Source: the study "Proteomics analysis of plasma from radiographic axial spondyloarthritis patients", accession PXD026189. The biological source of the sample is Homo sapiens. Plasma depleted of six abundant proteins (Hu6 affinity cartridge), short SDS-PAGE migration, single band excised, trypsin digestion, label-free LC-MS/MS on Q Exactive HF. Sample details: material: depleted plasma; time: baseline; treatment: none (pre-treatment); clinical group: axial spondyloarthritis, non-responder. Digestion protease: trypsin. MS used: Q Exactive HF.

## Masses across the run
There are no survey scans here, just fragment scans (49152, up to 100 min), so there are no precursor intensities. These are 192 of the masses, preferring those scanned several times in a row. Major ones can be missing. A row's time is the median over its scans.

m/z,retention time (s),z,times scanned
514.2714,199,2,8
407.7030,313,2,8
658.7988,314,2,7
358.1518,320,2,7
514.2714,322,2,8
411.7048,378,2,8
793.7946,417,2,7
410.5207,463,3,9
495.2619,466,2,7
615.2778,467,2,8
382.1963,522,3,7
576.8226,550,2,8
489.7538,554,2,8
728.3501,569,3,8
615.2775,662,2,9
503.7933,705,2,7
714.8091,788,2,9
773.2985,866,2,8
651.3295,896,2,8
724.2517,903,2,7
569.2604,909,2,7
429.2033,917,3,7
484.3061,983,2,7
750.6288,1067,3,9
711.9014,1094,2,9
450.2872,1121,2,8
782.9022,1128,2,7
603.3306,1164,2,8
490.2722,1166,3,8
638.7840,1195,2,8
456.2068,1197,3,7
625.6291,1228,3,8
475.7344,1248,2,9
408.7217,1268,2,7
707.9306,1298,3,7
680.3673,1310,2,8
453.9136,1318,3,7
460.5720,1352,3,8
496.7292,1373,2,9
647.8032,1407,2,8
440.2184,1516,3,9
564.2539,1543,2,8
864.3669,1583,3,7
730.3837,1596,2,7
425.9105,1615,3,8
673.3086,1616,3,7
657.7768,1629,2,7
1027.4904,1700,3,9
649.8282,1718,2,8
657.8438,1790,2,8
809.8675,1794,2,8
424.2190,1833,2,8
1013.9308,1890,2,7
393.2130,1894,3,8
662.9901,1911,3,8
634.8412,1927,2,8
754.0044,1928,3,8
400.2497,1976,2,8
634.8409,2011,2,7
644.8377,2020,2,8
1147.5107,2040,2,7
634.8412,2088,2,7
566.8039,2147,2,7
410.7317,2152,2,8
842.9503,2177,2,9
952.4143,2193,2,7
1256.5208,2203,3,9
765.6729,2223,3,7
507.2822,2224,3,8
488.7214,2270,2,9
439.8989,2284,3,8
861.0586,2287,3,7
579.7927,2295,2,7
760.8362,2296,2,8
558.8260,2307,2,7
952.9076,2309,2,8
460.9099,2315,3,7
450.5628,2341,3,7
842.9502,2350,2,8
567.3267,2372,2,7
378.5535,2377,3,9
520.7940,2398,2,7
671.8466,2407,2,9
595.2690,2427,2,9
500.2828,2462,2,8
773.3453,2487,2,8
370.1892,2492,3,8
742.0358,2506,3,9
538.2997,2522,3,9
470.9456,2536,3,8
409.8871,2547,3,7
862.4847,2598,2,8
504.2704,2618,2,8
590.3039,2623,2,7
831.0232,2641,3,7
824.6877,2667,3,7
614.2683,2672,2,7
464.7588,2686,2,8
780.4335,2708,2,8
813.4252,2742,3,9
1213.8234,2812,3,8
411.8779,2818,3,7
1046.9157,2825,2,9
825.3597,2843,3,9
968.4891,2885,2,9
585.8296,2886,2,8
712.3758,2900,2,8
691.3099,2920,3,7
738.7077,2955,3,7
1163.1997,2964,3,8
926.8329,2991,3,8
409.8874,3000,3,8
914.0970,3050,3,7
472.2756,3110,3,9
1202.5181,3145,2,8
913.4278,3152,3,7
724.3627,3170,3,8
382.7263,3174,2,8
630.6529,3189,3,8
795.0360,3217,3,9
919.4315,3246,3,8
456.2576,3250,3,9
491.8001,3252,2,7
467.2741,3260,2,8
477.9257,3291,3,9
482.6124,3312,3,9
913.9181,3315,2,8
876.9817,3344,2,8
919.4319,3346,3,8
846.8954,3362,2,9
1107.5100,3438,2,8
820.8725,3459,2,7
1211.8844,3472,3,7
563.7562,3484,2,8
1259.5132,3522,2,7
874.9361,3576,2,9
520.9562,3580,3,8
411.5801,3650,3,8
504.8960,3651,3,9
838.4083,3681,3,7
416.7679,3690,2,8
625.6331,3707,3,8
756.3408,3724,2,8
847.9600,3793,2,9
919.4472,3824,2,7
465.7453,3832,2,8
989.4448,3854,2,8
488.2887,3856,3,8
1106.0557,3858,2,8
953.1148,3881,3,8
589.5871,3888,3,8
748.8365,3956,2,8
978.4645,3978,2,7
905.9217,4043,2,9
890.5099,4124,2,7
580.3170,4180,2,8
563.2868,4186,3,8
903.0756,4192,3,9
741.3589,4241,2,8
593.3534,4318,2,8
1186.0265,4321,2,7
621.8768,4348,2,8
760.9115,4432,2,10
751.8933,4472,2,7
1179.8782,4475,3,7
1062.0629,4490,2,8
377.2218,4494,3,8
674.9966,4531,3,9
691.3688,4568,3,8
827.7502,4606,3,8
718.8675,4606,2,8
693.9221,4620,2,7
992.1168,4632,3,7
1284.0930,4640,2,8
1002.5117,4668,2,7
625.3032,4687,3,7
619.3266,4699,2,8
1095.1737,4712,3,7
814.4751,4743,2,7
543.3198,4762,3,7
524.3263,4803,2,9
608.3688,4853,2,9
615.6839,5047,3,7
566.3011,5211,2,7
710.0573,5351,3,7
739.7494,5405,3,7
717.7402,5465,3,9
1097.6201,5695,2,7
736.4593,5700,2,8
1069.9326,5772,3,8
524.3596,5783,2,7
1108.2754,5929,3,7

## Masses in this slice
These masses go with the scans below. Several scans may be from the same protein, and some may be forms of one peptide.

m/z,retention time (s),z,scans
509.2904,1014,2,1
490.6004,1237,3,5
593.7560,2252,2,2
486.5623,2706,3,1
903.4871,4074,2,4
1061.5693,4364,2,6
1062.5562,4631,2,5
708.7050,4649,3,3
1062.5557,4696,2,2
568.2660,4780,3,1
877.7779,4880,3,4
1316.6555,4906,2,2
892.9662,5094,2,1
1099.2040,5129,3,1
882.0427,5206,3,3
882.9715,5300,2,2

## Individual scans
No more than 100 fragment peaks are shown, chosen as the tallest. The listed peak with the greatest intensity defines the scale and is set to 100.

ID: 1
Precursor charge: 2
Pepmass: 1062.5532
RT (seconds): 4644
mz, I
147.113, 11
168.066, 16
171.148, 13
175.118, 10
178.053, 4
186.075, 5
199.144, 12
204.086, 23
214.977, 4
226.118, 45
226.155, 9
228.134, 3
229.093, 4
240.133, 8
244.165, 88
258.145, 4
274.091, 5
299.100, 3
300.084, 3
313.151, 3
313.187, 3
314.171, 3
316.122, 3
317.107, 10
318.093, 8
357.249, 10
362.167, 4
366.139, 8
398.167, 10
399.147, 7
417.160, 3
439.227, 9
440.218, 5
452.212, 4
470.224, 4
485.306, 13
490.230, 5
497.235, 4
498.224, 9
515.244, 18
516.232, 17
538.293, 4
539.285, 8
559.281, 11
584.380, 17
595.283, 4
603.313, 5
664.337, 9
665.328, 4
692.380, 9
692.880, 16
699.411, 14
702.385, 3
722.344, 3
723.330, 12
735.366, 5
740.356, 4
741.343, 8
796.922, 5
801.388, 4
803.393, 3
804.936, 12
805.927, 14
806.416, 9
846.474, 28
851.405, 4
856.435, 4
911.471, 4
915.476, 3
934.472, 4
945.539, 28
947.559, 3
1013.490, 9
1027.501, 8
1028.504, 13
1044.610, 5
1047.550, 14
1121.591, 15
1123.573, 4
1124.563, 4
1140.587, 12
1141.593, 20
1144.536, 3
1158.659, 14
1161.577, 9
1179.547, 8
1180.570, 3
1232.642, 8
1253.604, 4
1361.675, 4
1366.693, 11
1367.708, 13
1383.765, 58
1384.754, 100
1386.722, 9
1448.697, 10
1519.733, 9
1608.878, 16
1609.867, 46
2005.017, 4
Annotation:
ion	m/z
y1	147.113
y2	244.165
y3	357.249
y4	485.306
y5	584.380
y6	699.411
y7	846.474
y8	945.539
y9	1044.610
y10	1158.659
y12	1384.754
y12++	692.880
y14	1609.867
b2	199.144
b3	314.171
b5	515.244
b7	740.356
b11	1179.547
y2-H2O	226.155
y12-NH3	1367.708
y14-NH3++	796.922
b5-H2O	497.235
b5-NH3	498.224
b6-NH3	595.283
b7-H2O	722.344
b7-NH3	723.330
a2	171.148
int. PQ	226.118
int. VQ	228.134
int. SPQ	313.151
int. NVV	313.187
int. PQ[Deamidated]NV	440.218
int. PQPQ[Deamidated]	452.212
int. FDVQ	490.230
int. PQ[Deamidated]NVV	539.285
int. PQPQ[Deamidated]NV	665.328
Call: VVN[Deamidated]NSPQPQ[Deamidated]NVVFDVQIPK (45%); or VVN[Deamidated]N[Deamidated]SPQPQNVVFDVQIPK (20%); or VVNN[Deamidated]SPQPQ[Deamidated]NVVFDVQIPK (15%); or VVN[Deamidated]NSPQ[Deamidated]PQNVVFDVQIPK (10%)

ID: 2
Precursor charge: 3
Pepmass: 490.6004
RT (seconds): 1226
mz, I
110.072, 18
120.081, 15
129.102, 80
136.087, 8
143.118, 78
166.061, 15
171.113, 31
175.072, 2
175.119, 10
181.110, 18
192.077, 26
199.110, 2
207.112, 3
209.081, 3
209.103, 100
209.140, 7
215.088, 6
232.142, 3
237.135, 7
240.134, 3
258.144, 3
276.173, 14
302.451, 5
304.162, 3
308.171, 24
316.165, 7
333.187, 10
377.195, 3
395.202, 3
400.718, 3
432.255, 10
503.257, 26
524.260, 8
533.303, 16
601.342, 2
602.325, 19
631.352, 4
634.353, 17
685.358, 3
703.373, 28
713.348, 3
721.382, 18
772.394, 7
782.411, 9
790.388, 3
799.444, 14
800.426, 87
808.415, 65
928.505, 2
Annotation:
ion	m/z
y1	175.119
y2	304.162
y4	503.257
y5	602.325
y6	703.373
y7	800.426
y7++	400.718
y11++	631.352
b2	209.103
b3	308.171
b4	395.202
y6-H2O	685.358
y7-H2O	782.411
b4-H2O	377.195
b5-H2O	524.260
a2	181.110
int. VA-CO	143.118
int. VA	171.113
int. PT	199.110
int. HV-CO	209.140
int. HV	237.135
int. FK	276.173
imm. H	110.072
imm. F	120.081
Call: AHVSFKPTVAQQ[Deamidated]R (90%); or AHVSFKPTVAQ[Deamidated]QR (5%)

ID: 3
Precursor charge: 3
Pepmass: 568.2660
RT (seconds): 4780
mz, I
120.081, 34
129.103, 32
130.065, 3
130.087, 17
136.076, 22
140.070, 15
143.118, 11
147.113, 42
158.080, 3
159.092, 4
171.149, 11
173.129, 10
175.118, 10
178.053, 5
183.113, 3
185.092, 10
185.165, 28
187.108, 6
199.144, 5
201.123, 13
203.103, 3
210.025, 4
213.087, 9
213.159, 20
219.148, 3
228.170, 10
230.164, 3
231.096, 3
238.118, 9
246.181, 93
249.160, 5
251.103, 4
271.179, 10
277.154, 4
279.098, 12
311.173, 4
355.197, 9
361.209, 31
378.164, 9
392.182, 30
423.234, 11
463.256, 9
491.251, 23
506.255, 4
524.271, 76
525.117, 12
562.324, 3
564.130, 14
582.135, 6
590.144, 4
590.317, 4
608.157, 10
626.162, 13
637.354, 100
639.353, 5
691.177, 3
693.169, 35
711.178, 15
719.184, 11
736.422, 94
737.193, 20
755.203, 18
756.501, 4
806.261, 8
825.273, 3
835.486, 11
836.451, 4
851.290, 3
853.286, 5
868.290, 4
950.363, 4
Annotation:
ion	m/z
y1	147.113
y2	246.181
y3	361.209
y4	524.271
y5	637.354
y6	736.422
y7	835.486
b2	231.096
b6	626.162
b7	755.203
b8	868.290
y1-H2O	129.103
y1-NH3	130.087
y2-H2O	228.170
y4-H2O	506.255
b2-H2O	213.087
b6-H2O	608.157
b7-H2O	737.193
a2	203.103
int. VV-CO	171.149
int. LV-CO	185.165
int. VV	199.144
int. LV	213.159
int. LY-CO	249.160
int. YD-CO	251.103
int. LY	277.154
int. YD	279.098
int. YDV	378.164
int. LYD	392.182
int. VLYD	491.251
imm. Y	136.076
Call: ETAVDGELVVLYDVK, carrying an iron(III) ion in place of three protons (+52.911 Da) at an undetermined site (90%)

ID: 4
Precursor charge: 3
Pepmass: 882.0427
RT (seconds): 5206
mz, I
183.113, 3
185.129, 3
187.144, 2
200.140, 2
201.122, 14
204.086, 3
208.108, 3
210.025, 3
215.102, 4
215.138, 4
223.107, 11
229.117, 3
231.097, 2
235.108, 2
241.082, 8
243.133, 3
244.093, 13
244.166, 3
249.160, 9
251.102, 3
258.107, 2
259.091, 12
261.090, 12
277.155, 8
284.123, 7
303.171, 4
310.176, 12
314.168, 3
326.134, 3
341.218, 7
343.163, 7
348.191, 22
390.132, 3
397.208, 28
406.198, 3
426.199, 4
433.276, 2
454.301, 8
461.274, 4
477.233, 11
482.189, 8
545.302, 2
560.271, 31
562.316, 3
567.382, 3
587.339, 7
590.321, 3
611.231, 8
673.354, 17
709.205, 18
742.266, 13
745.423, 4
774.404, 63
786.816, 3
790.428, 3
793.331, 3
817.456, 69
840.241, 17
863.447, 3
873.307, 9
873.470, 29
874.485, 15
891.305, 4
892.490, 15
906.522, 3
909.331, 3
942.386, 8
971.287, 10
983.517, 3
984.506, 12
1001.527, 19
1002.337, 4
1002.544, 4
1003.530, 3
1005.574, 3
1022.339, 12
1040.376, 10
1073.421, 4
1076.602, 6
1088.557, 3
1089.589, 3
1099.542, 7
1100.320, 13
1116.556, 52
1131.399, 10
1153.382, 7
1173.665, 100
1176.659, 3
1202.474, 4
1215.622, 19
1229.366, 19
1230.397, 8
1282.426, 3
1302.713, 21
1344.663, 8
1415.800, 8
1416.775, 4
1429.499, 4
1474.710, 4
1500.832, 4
Annotation:
ion	m/z
y2	310.176
y3	397.208
y4	560.271
y5	673.354
y6	774.404
y7	873.470
y8	1001.527
y9	1116.556
y10	1215.622
y11	1344.663
b2	201.122
b8	909.331
b12	1429.499
y8-H2O	983.517
y8-NH3	984.506
b2-H2O	183.113
b8-H2O	891.305
b9-H3PO4	942.386
b10-H3PO4	1073.421
b10-H2O	1153.382
b11-H3PO4	1202.474
b11-H2O	1282.426
int. PGE	284.123
int. VDQ	343.163
int. EEM	390.132
int. PGES[Phospho]EE	709.205
Call: SLPGES[Phospho]EEMMEEVDQVTLYSYK (90%)

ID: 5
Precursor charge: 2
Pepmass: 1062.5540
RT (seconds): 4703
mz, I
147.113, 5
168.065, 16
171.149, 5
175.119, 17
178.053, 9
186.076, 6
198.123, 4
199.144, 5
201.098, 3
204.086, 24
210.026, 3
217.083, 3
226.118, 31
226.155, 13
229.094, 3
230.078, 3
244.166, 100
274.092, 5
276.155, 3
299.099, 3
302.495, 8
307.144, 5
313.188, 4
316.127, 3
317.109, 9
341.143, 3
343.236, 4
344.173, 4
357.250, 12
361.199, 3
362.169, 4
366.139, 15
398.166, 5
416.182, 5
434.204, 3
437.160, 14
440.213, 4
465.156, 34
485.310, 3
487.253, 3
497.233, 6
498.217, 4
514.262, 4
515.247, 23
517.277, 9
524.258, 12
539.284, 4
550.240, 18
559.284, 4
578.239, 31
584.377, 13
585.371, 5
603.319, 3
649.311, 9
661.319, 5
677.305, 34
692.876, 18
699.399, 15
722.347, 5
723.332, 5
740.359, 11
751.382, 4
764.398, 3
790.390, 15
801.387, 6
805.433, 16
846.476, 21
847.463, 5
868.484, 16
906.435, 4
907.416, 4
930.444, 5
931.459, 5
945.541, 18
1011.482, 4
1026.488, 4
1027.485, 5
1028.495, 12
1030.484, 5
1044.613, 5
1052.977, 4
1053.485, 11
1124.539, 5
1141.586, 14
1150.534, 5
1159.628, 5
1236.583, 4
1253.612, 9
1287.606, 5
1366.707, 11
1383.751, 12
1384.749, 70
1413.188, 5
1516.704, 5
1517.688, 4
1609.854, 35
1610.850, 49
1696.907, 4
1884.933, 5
Annotation:
ion	m/z
y1	147.113
y2	244.166
y3	357.250
y4	485.310
y5	584.377
y6	699.399
y7	846.476
y8	945.541
y9	1044.613
y10	1159.628
y12	1384.749
y12++	692.876
y14	1609.854
y14++	805.433
y15	1696.907
b2	199.144
b3	313.188
b5	515.247
b7	740.359
y2-H2O	226.155
b5-H2O	497.233
b5-NH3	498.217
b7-H2O	722.347
b7-NH3	723.332
a2	171.149
a5	487.253
int. NN[Deamidated]S-H2O	299.099
int. NN[Deamidated]S	317.109
int. PQN[Deamidated]	341.143
int. VFD	362.169
int. PQN[Deamidated]V	440.213
int. PQN[Deamidated]VV	539.284
y14 M+1	1610.850
Call: VVNN[Deamidated]SPQPQN[Deamidated]VVFDVQIPK (80%); or VVN[Deamidated]NSPQPQN[Deamidated]VVFDVQIPK (15%)

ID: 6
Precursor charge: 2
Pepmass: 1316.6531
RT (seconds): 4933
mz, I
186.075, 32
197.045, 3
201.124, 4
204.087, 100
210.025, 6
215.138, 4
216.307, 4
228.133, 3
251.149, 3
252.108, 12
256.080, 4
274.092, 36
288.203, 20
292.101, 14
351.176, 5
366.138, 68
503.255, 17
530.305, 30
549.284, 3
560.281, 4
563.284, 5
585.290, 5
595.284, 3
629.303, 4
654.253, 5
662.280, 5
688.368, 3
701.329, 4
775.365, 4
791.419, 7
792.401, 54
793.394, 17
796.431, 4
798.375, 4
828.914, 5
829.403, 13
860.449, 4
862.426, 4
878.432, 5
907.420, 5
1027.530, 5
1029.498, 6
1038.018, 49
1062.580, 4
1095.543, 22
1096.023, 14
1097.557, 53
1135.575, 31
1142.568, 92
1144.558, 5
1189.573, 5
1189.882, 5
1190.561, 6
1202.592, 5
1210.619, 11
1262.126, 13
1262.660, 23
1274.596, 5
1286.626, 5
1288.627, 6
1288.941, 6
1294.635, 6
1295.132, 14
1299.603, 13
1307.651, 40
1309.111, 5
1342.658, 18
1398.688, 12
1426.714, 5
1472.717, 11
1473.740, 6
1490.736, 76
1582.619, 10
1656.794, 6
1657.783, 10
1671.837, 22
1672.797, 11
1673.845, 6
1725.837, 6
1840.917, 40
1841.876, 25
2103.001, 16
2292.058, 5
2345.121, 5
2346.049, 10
Annotation:
ion	m/z
y2	288.203
y4	530.305
y6	792.401
y7	907.420
y12	1490.736
y17++	1038.018
y18++	1095.543
b2	215.138
b9	1027.530
b10	1142.568
b12	1426.714
b16	1840.917
b18	2103.001
b20	2345.121
y6-NH3	775.365
y10-NH3	1189.573
y12-H2O	1472.717
y12-NH3	1473.740
y17-NH3++	1029.498
b14-NH3++	798.375
precursor-H2O++	1307.651
Call: TILDDLRAEDHFSVIDFN[Deamidated]QNIR (85%)

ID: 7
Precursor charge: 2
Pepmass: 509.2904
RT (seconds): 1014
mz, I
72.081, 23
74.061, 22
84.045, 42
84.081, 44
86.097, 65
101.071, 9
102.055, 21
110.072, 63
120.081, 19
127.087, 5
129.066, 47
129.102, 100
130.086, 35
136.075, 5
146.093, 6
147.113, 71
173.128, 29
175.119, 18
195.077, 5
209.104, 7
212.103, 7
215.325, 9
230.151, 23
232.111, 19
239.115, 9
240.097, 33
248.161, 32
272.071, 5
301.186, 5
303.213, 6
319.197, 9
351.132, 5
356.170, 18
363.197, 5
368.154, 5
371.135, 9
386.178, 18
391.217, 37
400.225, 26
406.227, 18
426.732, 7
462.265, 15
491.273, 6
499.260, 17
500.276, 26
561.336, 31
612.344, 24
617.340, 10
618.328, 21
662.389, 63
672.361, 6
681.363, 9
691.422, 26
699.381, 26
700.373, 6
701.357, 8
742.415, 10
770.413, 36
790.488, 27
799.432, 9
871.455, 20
Annotation:
ion	m/z
y1	147.113
y2	248.161
y3	319.197
y4	406.227
b3	386.178
b4	499.260
b5	612.344
b6	699.381
b7	770.413
b8	871.455
y1-H2O	129.102
y1-NH3	130.086
y2-H2O	230.151
y3-H2O	301.186
b6-H2O	681.363
a7	742.415
precursor-H2O++	500.276
imm. T	74.061
imm. K-NH3	84.081
imm. L/I	86.097
Call: RNDLISATK (99%)

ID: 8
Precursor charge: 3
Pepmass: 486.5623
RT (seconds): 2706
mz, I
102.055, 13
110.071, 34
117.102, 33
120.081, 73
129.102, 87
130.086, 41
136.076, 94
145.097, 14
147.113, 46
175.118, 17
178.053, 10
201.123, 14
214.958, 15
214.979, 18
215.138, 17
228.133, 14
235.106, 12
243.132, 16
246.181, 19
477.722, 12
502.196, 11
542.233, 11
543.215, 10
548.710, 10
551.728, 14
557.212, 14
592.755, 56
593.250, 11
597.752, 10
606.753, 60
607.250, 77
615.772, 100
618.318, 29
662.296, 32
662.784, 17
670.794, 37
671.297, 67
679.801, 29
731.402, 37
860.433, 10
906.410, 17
Annotation:
ion	m/z
y1	147.113
y2	246.181
y7++	477.722
y8++	542.233
y9++	615.772
y10++	679.801
b2	228.133
b9++	606.753
y1-H2O	129.102
y1-NH3	130.086
y10-H2O++	670.794
y10-NH3++	671.297
b9-H2O++	597.752
int. EL-CO	215.138
int. EL	243.132
imm. E	102.055
imm. H	110.071
imm. F	120.081
imm. Y	136.076
b9++ M+1	607.250
Call: VQFELHYQEVK and a calcium ion in place of two protons (+37.947 Da), position not fixed by the fragments (90%)

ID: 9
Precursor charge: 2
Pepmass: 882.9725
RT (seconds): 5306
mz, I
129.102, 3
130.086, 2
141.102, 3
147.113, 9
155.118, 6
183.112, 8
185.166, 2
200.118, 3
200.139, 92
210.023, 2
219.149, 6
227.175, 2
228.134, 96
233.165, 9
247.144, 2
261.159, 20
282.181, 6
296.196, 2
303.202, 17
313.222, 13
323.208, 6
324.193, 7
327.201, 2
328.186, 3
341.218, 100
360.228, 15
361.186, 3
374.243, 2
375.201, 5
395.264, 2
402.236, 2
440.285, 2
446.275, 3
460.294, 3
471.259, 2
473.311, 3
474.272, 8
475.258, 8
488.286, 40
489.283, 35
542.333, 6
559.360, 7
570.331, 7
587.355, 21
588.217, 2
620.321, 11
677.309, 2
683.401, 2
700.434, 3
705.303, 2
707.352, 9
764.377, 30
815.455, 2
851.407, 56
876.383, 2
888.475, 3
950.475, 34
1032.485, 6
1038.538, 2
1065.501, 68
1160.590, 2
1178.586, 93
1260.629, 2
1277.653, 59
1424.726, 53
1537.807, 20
Annotation:
ion	m/z
y1	147.113
y3	303.202
y4	489.283
y5	620.321
y6	707.352
y7	764.377
y8	851.407
y9	950.475
y10	1065.501
y11	1178.586
y12	1277.653
y13	1424.726
y14	1537.807
b2	228.134
b3	341.218
b4	488.286
b5	587.355
b6	700.434
y1-H2O	129.102
y1-NH3	130.086
y12-NH3	1260.629
b3-H2O	323.208
b3-NH3	324.193
b4-NH3	471.259
b5-NH3	570.331
a2	200.139
a3	313.222
a4	460.294
a5	559.360
int. FV-CO	219.149
int. IL	227.175
int. LF-CO	233.165
int. FV	247.144
int. LF	261.159
int. VID	328.186
int. LFV	360.228
int. ILF	374.243
int. ILFV	473.311
int. FVID	475.258
Call: NILFVIDVSGSMWGVK (99%)

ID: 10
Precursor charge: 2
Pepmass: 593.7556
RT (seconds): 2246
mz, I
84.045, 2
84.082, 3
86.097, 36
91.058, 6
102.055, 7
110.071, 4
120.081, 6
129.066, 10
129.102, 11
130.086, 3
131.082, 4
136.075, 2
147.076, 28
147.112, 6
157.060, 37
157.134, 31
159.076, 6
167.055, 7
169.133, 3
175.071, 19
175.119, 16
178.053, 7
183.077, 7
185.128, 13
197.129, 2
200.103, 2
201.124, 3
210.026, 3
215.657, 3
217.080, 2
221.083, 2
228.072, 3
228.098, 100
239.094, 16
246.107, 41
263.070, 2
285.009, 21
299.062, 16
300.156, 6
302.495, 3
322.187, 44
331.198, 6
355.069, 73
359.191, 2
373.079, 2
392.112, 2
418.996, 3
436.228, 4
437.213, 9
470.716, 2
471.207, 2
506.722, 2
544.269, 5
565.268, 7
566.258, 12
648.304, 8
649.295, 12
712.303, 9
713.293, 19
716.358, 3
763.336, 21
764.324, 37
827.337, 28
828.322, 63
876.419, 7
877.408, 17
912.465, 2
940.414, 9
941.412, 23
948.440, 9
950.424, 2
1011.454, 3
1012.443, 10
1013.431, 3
Annotation:
ion	m/z
y1	175.119
y2	322.187
y3	437.213
y4	566.258
y5	713.293
y6	828.322
y7	941.412
y7++	471.207
y8	1012.443
y8++	506.722
b2	175.071
b3	246.107
b4	359.191
y5-CH4SO	649.295
y6-CH4SO	764.324
y7-CH4SO	877.408
y8-CH4SO	948.440
b2-H2O	157.060
b3-H2O	228.098
a2	147.076
a4	331.198
int. SA-CO	131.082
int. AL-CO	157.134
int. SA	159.076
int. AL	185.128
int. DM[Oxidation]	263.070
int. ALD	300.156
int. DM[Oxidation]E	392.112
imm. E-H2O	84.045
imm. L/I	86.097
imm. E	102.055
imm. F	120.081
Call: SSALDM[Oxidation]EN[Deamidated]FR (99%)

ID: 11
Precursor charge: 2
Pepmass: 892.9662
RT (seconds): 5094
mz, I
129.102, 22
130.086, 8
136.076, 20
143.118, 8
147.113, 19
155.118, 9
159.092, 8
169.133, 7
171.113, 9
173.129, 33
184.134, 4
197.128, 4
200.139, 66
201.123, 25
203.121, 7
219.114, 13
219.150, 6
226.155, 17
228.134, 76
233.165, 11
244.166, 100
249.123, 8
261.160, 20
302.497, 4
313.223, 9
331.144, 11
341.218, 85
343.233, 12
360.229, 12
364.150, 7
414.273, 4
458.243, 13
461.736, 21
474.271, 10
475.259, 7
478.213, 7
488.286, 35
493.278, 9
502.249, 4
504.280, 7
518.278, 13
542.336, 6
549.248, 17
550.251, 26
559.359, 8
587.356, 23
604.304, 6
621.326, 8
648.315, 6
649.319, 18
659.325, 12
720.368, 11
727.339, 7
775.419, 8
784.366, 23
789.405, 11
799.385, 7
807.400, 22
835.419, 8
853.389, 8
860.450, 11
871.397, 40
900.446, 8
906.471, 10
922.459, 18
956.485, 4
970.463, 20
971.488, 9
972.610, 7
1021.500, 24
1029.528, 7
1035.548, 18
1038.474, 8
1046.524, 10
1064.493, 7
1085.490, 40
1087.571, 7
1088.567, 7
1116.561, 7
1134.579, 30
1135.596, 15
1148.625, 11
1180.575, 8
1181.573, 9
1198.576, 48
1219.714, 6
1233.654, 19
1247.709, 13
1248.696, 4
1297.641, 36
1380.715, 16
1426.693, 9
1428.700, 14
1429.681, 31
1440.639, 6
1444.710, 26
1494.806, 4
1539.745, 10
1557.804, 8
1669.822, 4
Relative to scan 9, this peptide measures about 19.99 Da heavier. Shared peaks include that scan's b2, b3, b4, b5 and y1. Moved by the same mass: scan 9's y6 to 727.339, y7 to 784.366, y8 to 871.397, y9 to 970.463, y10 to 1085.490.
Annotation:
ion	m/z
y1	147.113
y4	493.278
y6	727.339
y7	784.366
y8	871.397
y9	970.463
y10	1085.490
y11	1198.576
y12	1297.641
y12++	649.319
y13	1444.710
y14	1557.804
b2	228.134
b3	341.218
b4	488.286
b5	587.356
b14	1539.745
y1-H2O	129.102
y1-NH3	130.086
y7-CH4SO	720.368
y8-CH4SO	807.400
y8-H2O	853.389
y9-CH4SO	906.471
y10-CH4SO	1021.500
y11-CH4SO	1134.579
y11-H2O	1180.575
y13-CH4SO	1380.715
y13-H2O	1426.693
a2	200.139
a3	313.223
a5	559.359
int. LF-CO	233.165
int. LF	261.160
int. LFV	360.229
imm. W	159.092
y11-H2O M+1	1181.573
Call: NILFVIDVSGSM[Oxidation]W[Trp->Kynurenin]GVK (85%)

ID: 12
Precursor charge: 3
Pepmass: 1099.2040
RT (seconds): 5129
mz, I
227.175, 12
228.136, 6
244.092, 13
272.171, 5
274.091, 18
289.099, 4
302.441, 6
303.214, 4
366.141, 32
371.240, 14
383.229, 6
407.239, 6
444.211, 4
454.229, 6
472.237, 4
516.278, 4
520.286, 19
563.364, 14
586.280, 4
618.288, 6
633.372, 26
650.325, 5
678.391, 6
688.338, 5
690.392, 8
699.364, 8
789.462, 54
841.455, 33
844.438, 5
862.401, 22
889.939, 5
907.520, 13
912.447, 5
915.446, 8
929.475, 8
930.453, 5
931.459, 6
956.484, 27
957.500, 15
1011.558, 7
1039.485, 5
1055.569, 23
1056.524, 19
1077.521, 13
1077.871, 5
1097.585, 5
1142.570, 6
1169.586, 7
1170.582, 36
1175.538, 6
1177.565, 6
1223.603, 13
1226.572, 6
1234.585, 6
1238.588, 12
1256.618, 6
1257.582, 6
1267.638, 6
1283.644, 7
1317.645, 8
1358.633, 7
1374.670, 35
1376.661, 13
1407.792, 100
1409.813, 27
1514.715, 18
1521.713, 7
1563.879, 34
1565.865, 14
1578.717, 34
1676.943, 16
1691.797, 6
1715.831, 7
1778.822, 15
Annotation:
ion	m/z
y2	303.214
y4	563.364
y5	678.391
y6	841.455
y7	956.484
y8	1055.569
y9	1170.582
y10	1317.645
y11	1374.670
y12	1521.713
y13	1578.717
y14	1691.797
y15	1778.822
y15++	889.939
y21++	1234.585
b4	472.237
b5	586.280
b6	699.364
b10	1169.586
b11	1256.618
y10-H2O++	650.325
y13-CH4SO	1514.715
b4-H2O	454.229
b9-NH3	1039.485
b11-H2O	1238.588
Call: N[Deamidated]VKENIQDNISLFSLGM[Oxidation]GFDVDYDFLKR via the M+1 peak (90%)

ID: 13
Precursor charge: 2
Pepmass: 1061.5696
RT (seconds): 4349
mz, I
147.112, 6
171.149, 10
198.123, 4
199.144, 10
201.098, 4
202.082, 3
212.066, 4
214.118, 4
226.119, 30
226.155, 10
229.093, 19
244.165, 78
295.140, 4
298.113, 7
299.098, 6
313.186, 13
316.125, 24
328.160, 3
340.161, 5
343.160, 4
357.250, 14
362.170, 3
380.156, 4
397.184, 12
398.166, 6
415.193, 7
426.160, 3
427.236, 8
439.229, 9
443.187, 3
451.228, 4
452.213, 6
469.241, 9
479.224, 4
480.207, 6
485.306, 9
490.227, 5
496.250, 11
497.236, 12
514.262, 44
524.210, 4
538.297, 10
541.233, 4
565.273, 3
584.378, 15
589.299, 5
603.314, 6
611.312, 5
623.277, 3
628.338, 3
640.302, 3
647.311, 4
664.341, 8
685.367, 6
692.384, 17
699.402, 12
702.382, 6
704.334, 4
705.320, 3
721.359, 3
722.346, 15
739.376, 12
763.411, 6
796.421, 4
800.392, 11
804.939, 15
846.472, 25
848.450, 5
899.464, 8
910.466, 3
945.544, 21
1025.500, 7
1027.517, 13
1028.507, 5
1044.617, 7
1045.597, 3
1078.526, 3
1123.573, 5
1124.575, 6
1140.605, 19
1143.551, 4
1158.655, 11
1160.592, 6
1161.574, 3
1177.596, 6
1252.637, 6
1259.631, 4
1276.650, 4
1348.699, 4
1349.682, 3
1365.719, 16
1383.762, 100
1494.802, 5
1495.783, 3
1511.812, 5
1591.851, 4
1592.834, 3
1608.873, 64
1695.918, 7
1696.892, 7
Annotation:
ion	m/z
y1	147.112
y2	244.165
y3	357.250
y4	485.306
y5	584.378
y6	699.402
y7	846.472
y8	945.544
y9	1044.617
y10	1158.655
y12	1383.762
y12++	692.384
y13	1511.812
y14	1608.873
y14++	804.939
y15	1695.918
y15++	848.450
b2	199.144
b3	313.186
b4	427.236
b5	514.262
b6	611.312
b7	739.376
b10	1078.526
b11	1177.596
b12	1276.650
y2-H2O	226.155
y13-NH3	1494.802
y14-NH3	1591.851
y14-NH3++	796.421
b5-H2O	496.250
b5-NH3	497.236
b7-H2O	721.359
b7-NH3	722.346
b12-NH3	1259.631
a2	171.149
int. PQ-CO	198.123
int. NN-CO	201.098
int. NS	202.082
int. VN	214.118
int. PQ	226.119
int. NN	229.093
int. NNS-H2O	298.113
int. NNS	316.125
int. VNN	328.160
int. PQN	340.161
int. DVQ	343.160
int. VFD	362.170
int. VNNS	415.193
int. PQNV	439.229
int. PQPQ	451.228
int. FDVQ	490.227
int. PQNVV	538.297
int. PQPQN	565.273
int. PQPQNV	664.341
int. PQNVVF	685.367
Call: VVNNSPQPQNVVFDVQIPK (99%)

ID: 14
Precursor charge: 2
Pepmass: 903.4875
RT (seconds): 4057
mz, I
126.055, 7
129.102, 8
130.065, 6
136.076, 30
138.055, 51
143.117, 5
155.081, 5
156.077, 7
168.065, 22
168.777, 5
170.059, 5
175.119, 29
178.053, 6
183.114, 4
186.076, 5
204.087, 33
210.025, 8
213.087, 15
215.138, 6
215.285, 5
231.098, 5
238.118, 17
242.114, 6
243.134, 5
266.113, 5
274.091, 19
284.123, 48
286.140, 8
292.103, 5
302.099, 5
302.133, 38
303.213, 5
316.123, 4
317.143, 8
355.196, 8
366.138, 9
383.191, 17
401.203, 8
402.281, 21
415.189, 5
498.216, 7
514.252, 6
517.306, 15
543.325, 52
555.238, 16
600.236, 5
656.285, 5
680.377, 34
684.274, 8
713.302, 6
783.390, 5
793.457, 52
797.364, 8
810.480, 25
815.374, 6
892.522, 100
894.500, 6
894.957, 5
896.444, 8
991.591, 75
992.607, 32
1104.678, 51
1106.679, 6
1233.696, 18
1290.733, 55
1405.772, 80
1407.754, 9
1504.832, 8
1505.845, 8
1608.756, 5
Annotation:
ion	m/z
y1	175.119
y2	303.213
y3	402.281
y4	517.306
y5	680.377
y6	793.457
y7	892.522
y8	991.591
y9	1104.678
y11	1290.733
y12	1405.772
y13	1504.832
b2	231.098
b3	302.133
b4	401.203
b8	815.374
b2-H2O	213.087
b3-H2O	284.123
b4-H2O	383.191
b5-H2O	498.216
b6-H2O	555.238
b7-H2O	684.274
b8-H2O	797.364
b9-H2O	896.444
precursor-NH3++	894.957
int. EL-CO	215.138
int. EL	243.134
int. AVD	286.140
int. DGE	302.099
imm. Y	136.076
y13 M+1	1505.845
Call: ETAVDGELVVLYDVKR (99%)

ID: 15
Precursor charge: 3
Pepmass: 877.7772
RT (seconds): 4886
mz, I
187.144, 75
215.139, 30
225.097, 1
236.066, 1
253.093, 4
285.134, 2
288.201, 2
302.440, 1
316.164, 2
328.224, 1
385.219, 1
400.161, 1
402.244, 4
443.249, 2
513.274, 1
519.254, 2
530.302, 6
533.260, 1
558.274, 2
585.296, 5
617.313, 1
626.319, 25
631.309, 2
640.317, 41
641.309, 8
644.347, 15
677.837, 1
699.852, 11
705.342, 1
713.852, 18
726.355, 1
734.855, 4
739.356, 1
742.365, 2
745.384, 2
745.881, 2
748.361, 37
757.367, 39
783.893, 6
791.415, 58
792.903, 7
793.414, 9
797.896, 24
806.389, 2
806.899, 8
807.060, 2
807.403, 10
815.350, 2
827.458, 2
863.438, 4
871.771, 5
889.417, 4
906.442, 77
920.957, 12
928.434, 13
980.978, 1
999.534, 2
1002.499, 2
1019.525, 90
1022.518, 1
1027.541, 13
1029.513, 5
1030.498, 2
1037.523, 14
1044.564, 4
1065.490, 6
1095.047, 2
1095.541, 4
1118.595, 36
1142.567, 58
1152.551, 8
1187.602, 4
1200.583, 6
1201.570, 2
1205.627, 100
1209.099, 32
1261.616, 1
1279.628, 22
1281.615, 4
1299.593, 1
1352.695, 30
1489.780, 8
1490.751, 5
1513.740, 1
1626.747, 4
Compared with scan 6, the neutral mass is about 0.98 Da lighter. Shared peaks include that scan's b2, b9, b10, y2 and y4. Shifted by that mass, divided by the ion's charge: that scan's y6 to 791.415, y7 to 906.442, y17++ to 1037.523, y18++ to 1095.047.
Annotation:
ion	m/z
y2	288.201
y3	402.244
y4	530.302
y5	644.347
y6	791.415
y7	906.442
y8	1019.525
y9	1118.595
y10	1205.627
y11	1352.695
y12++	745.384
y16++	980.978
y17++	1037.523
y18++	1095.047
y19++	1152.551
y20++	1209.099
b2	215.139
b3	328.224
b4	443.249
b5	558.274
b7	827.458
b9	1027.541
b10	1142.567
b11	1279.628
b11++	640.317
b12++	713.852
b13	1513.740
b13++	757.367
b14++	806.899
b15++	863.438
b16++	920.957
y3-NH3	385.219
y4-NH3	513.274
y7-NH3	889.417
y8-NH3	1002.499
y10-H2O	1187.602
y20-NH3++	1200.583
b11-H2O	1261.616
b11-H2O++	631.309
b12-NH3++	705.342
b13-H2O++	748.361
b14-H2O++	797.896
a2	187.144
precursor-H2O+++	871.771
int. DH-CO	225.097
int. DH	253.093
int. HF	285.134
int. DHF	400.161
y12++ M+1	745.881
b14++ M+1	807.403
y18++ M+1	1095.541
Call: TILDDLRAEDHFSVIDFNQNIR (99%)

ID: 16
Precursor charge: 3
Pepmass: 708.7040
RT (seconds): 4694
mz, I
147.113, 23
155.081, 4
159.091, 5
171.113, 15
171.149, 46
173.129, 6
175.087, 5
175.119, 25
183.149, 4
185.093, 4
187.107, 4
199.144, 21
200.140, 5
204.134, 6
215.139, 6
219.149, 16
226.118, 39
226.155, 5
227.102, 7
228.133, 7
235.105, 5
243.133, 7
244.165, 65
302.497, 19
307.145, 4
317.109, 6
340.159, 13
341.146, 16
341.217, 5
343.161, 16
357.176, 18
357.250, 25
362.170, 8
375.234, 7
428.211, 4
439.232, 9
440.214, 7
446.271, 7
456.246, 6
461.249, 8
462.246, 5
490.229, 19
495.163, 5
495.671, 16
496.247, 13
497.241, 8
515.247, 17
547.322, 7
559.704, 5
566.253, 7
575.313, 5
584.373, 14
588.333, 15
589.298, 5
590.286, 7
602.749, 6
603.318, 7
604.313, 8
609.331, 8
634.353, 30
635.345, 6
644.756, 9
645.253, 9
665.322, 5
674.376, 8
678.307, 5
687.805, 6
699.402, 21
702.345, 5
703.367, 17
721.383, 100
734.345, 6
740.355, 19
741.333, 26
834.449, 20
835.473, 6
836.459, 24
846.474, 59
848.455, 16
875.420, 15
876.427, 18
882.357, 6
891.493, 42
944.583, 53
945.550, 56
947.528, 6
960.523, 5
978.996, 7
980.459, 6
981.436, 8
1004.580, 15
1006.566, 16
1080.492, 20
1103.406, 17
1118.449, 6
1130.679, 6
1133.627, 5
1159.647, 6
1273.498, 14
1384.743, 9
Annotation:
ion	m/z
y1	147.113
y2	244.165
y3	357.250
y5	584.373
y6	699.402
y7	846.474
y8	945.550
y10	1159.647
y12	1384.743
b2	199.144
b4	428.211
b5	515.247
b7	740.355
b10	1080.492
y2-H2O	226.155
y11-H2O++	635.345
b5-H2O	497.241
a2	171.149
int. NN[Deamidated]S	317.109
int. PQN[Deamidated]	341.146
int. VQI	341.217
int. QN[Deamidated]V	343.161
int. VFD	362.170
int. PQN[Deamidated]V	440.214
int. DVQI	456.246
int. FDVQ	490.229
int. PQPQN[Deamidated]	566.253
int. PQPQN[Deamidated]V	665.322
Call: VVNN[Deamidated]SPQPQN[Deamidated]VVFDVQIPK (40%); or VVN[Deamidated]NSPQPQN[Deamidated]VVFDVQIPK (25%); or VVNN[Deamidated]SPQPQ[Deamidated]NVVFDVQIPK (15%); or VVN[Deamidated]NSPQPQ[Deamidated]NVVFDVQIPK (10%)

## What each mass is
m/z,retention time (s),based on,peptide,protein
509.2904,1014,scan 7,RNDLISATK,ITIH2
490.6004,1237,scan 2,AHVSFKPTVAQQ[Deamidated]R (site uncertain),ITIH2
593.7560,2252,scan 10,SSALDM[Oxidation]EN[Deamidated]FR,ITIH2
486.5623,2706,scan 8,"VQFELHYQEVK and a calcium ion in place of two protons (+37.947 Da), position not fixed by the fragments",ITIH2
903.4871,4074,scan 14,ETAVDGELVVLYDVKR,ITIH2
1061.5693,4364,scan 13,VVNNSPQPQNVVFDVQIPK,ITIH2
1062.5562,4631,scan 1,VVN[Deamidated]NSPQPQ[Deamidated]NVVFDVQIPK (site uncertain),ITIH2
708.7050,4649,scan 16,VVNN[Deamidated]SPQPQN[Deamidated]VVFDVQIPK (site uncertain),ITIH2
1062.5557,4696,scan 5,VVNN[Deamidated]SPQPQN[Deamidated]VVFDVQIPK (site uncertain),ITIH2
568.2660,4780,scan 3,ETAVDGELVVLYDVK + an iron(III) ion in place of three protons (+52.911 Da) (site open),ITIH2
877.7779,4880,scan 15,TILDDLRAEDHFSVIDFNQNIR,ITIH2
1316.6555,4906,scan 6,TILDDLRAEDHFSVIDFN[Deamidated]QNIR,ITIH2
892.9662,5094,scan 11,NILFVIDVSGSM[Oxidation]W[Trp->Kynurenin]GVK,ITIH2
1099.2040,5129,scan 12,N[Deamidated]VKENIQDNISLFSLGM[Oxidation]GFDVDYDFLKR via the M+1 peak,ITIH2
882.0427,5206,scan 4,SLPGES[Phospho]EEMMEEVDQVTLYSYK,ITIH2
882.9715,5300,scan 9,NILFVIDVSGSMWGVK,ITIH2

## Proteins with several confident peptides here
- Scans 1, 2, 3, 4, 5, 6, 7, 8, 9, 10, 11, 12, 13, 14, 15 and 16: 11 peptides of Inter-alpha-trypsin inhibitor heavy chain H2 (ITIH2, P19823). These scans cover residues 55-76, 94-112, 157-166, 177-187, 247-259, 266-281, 310-325, 335-356, 359-367 and 437-464 of its 946 residues.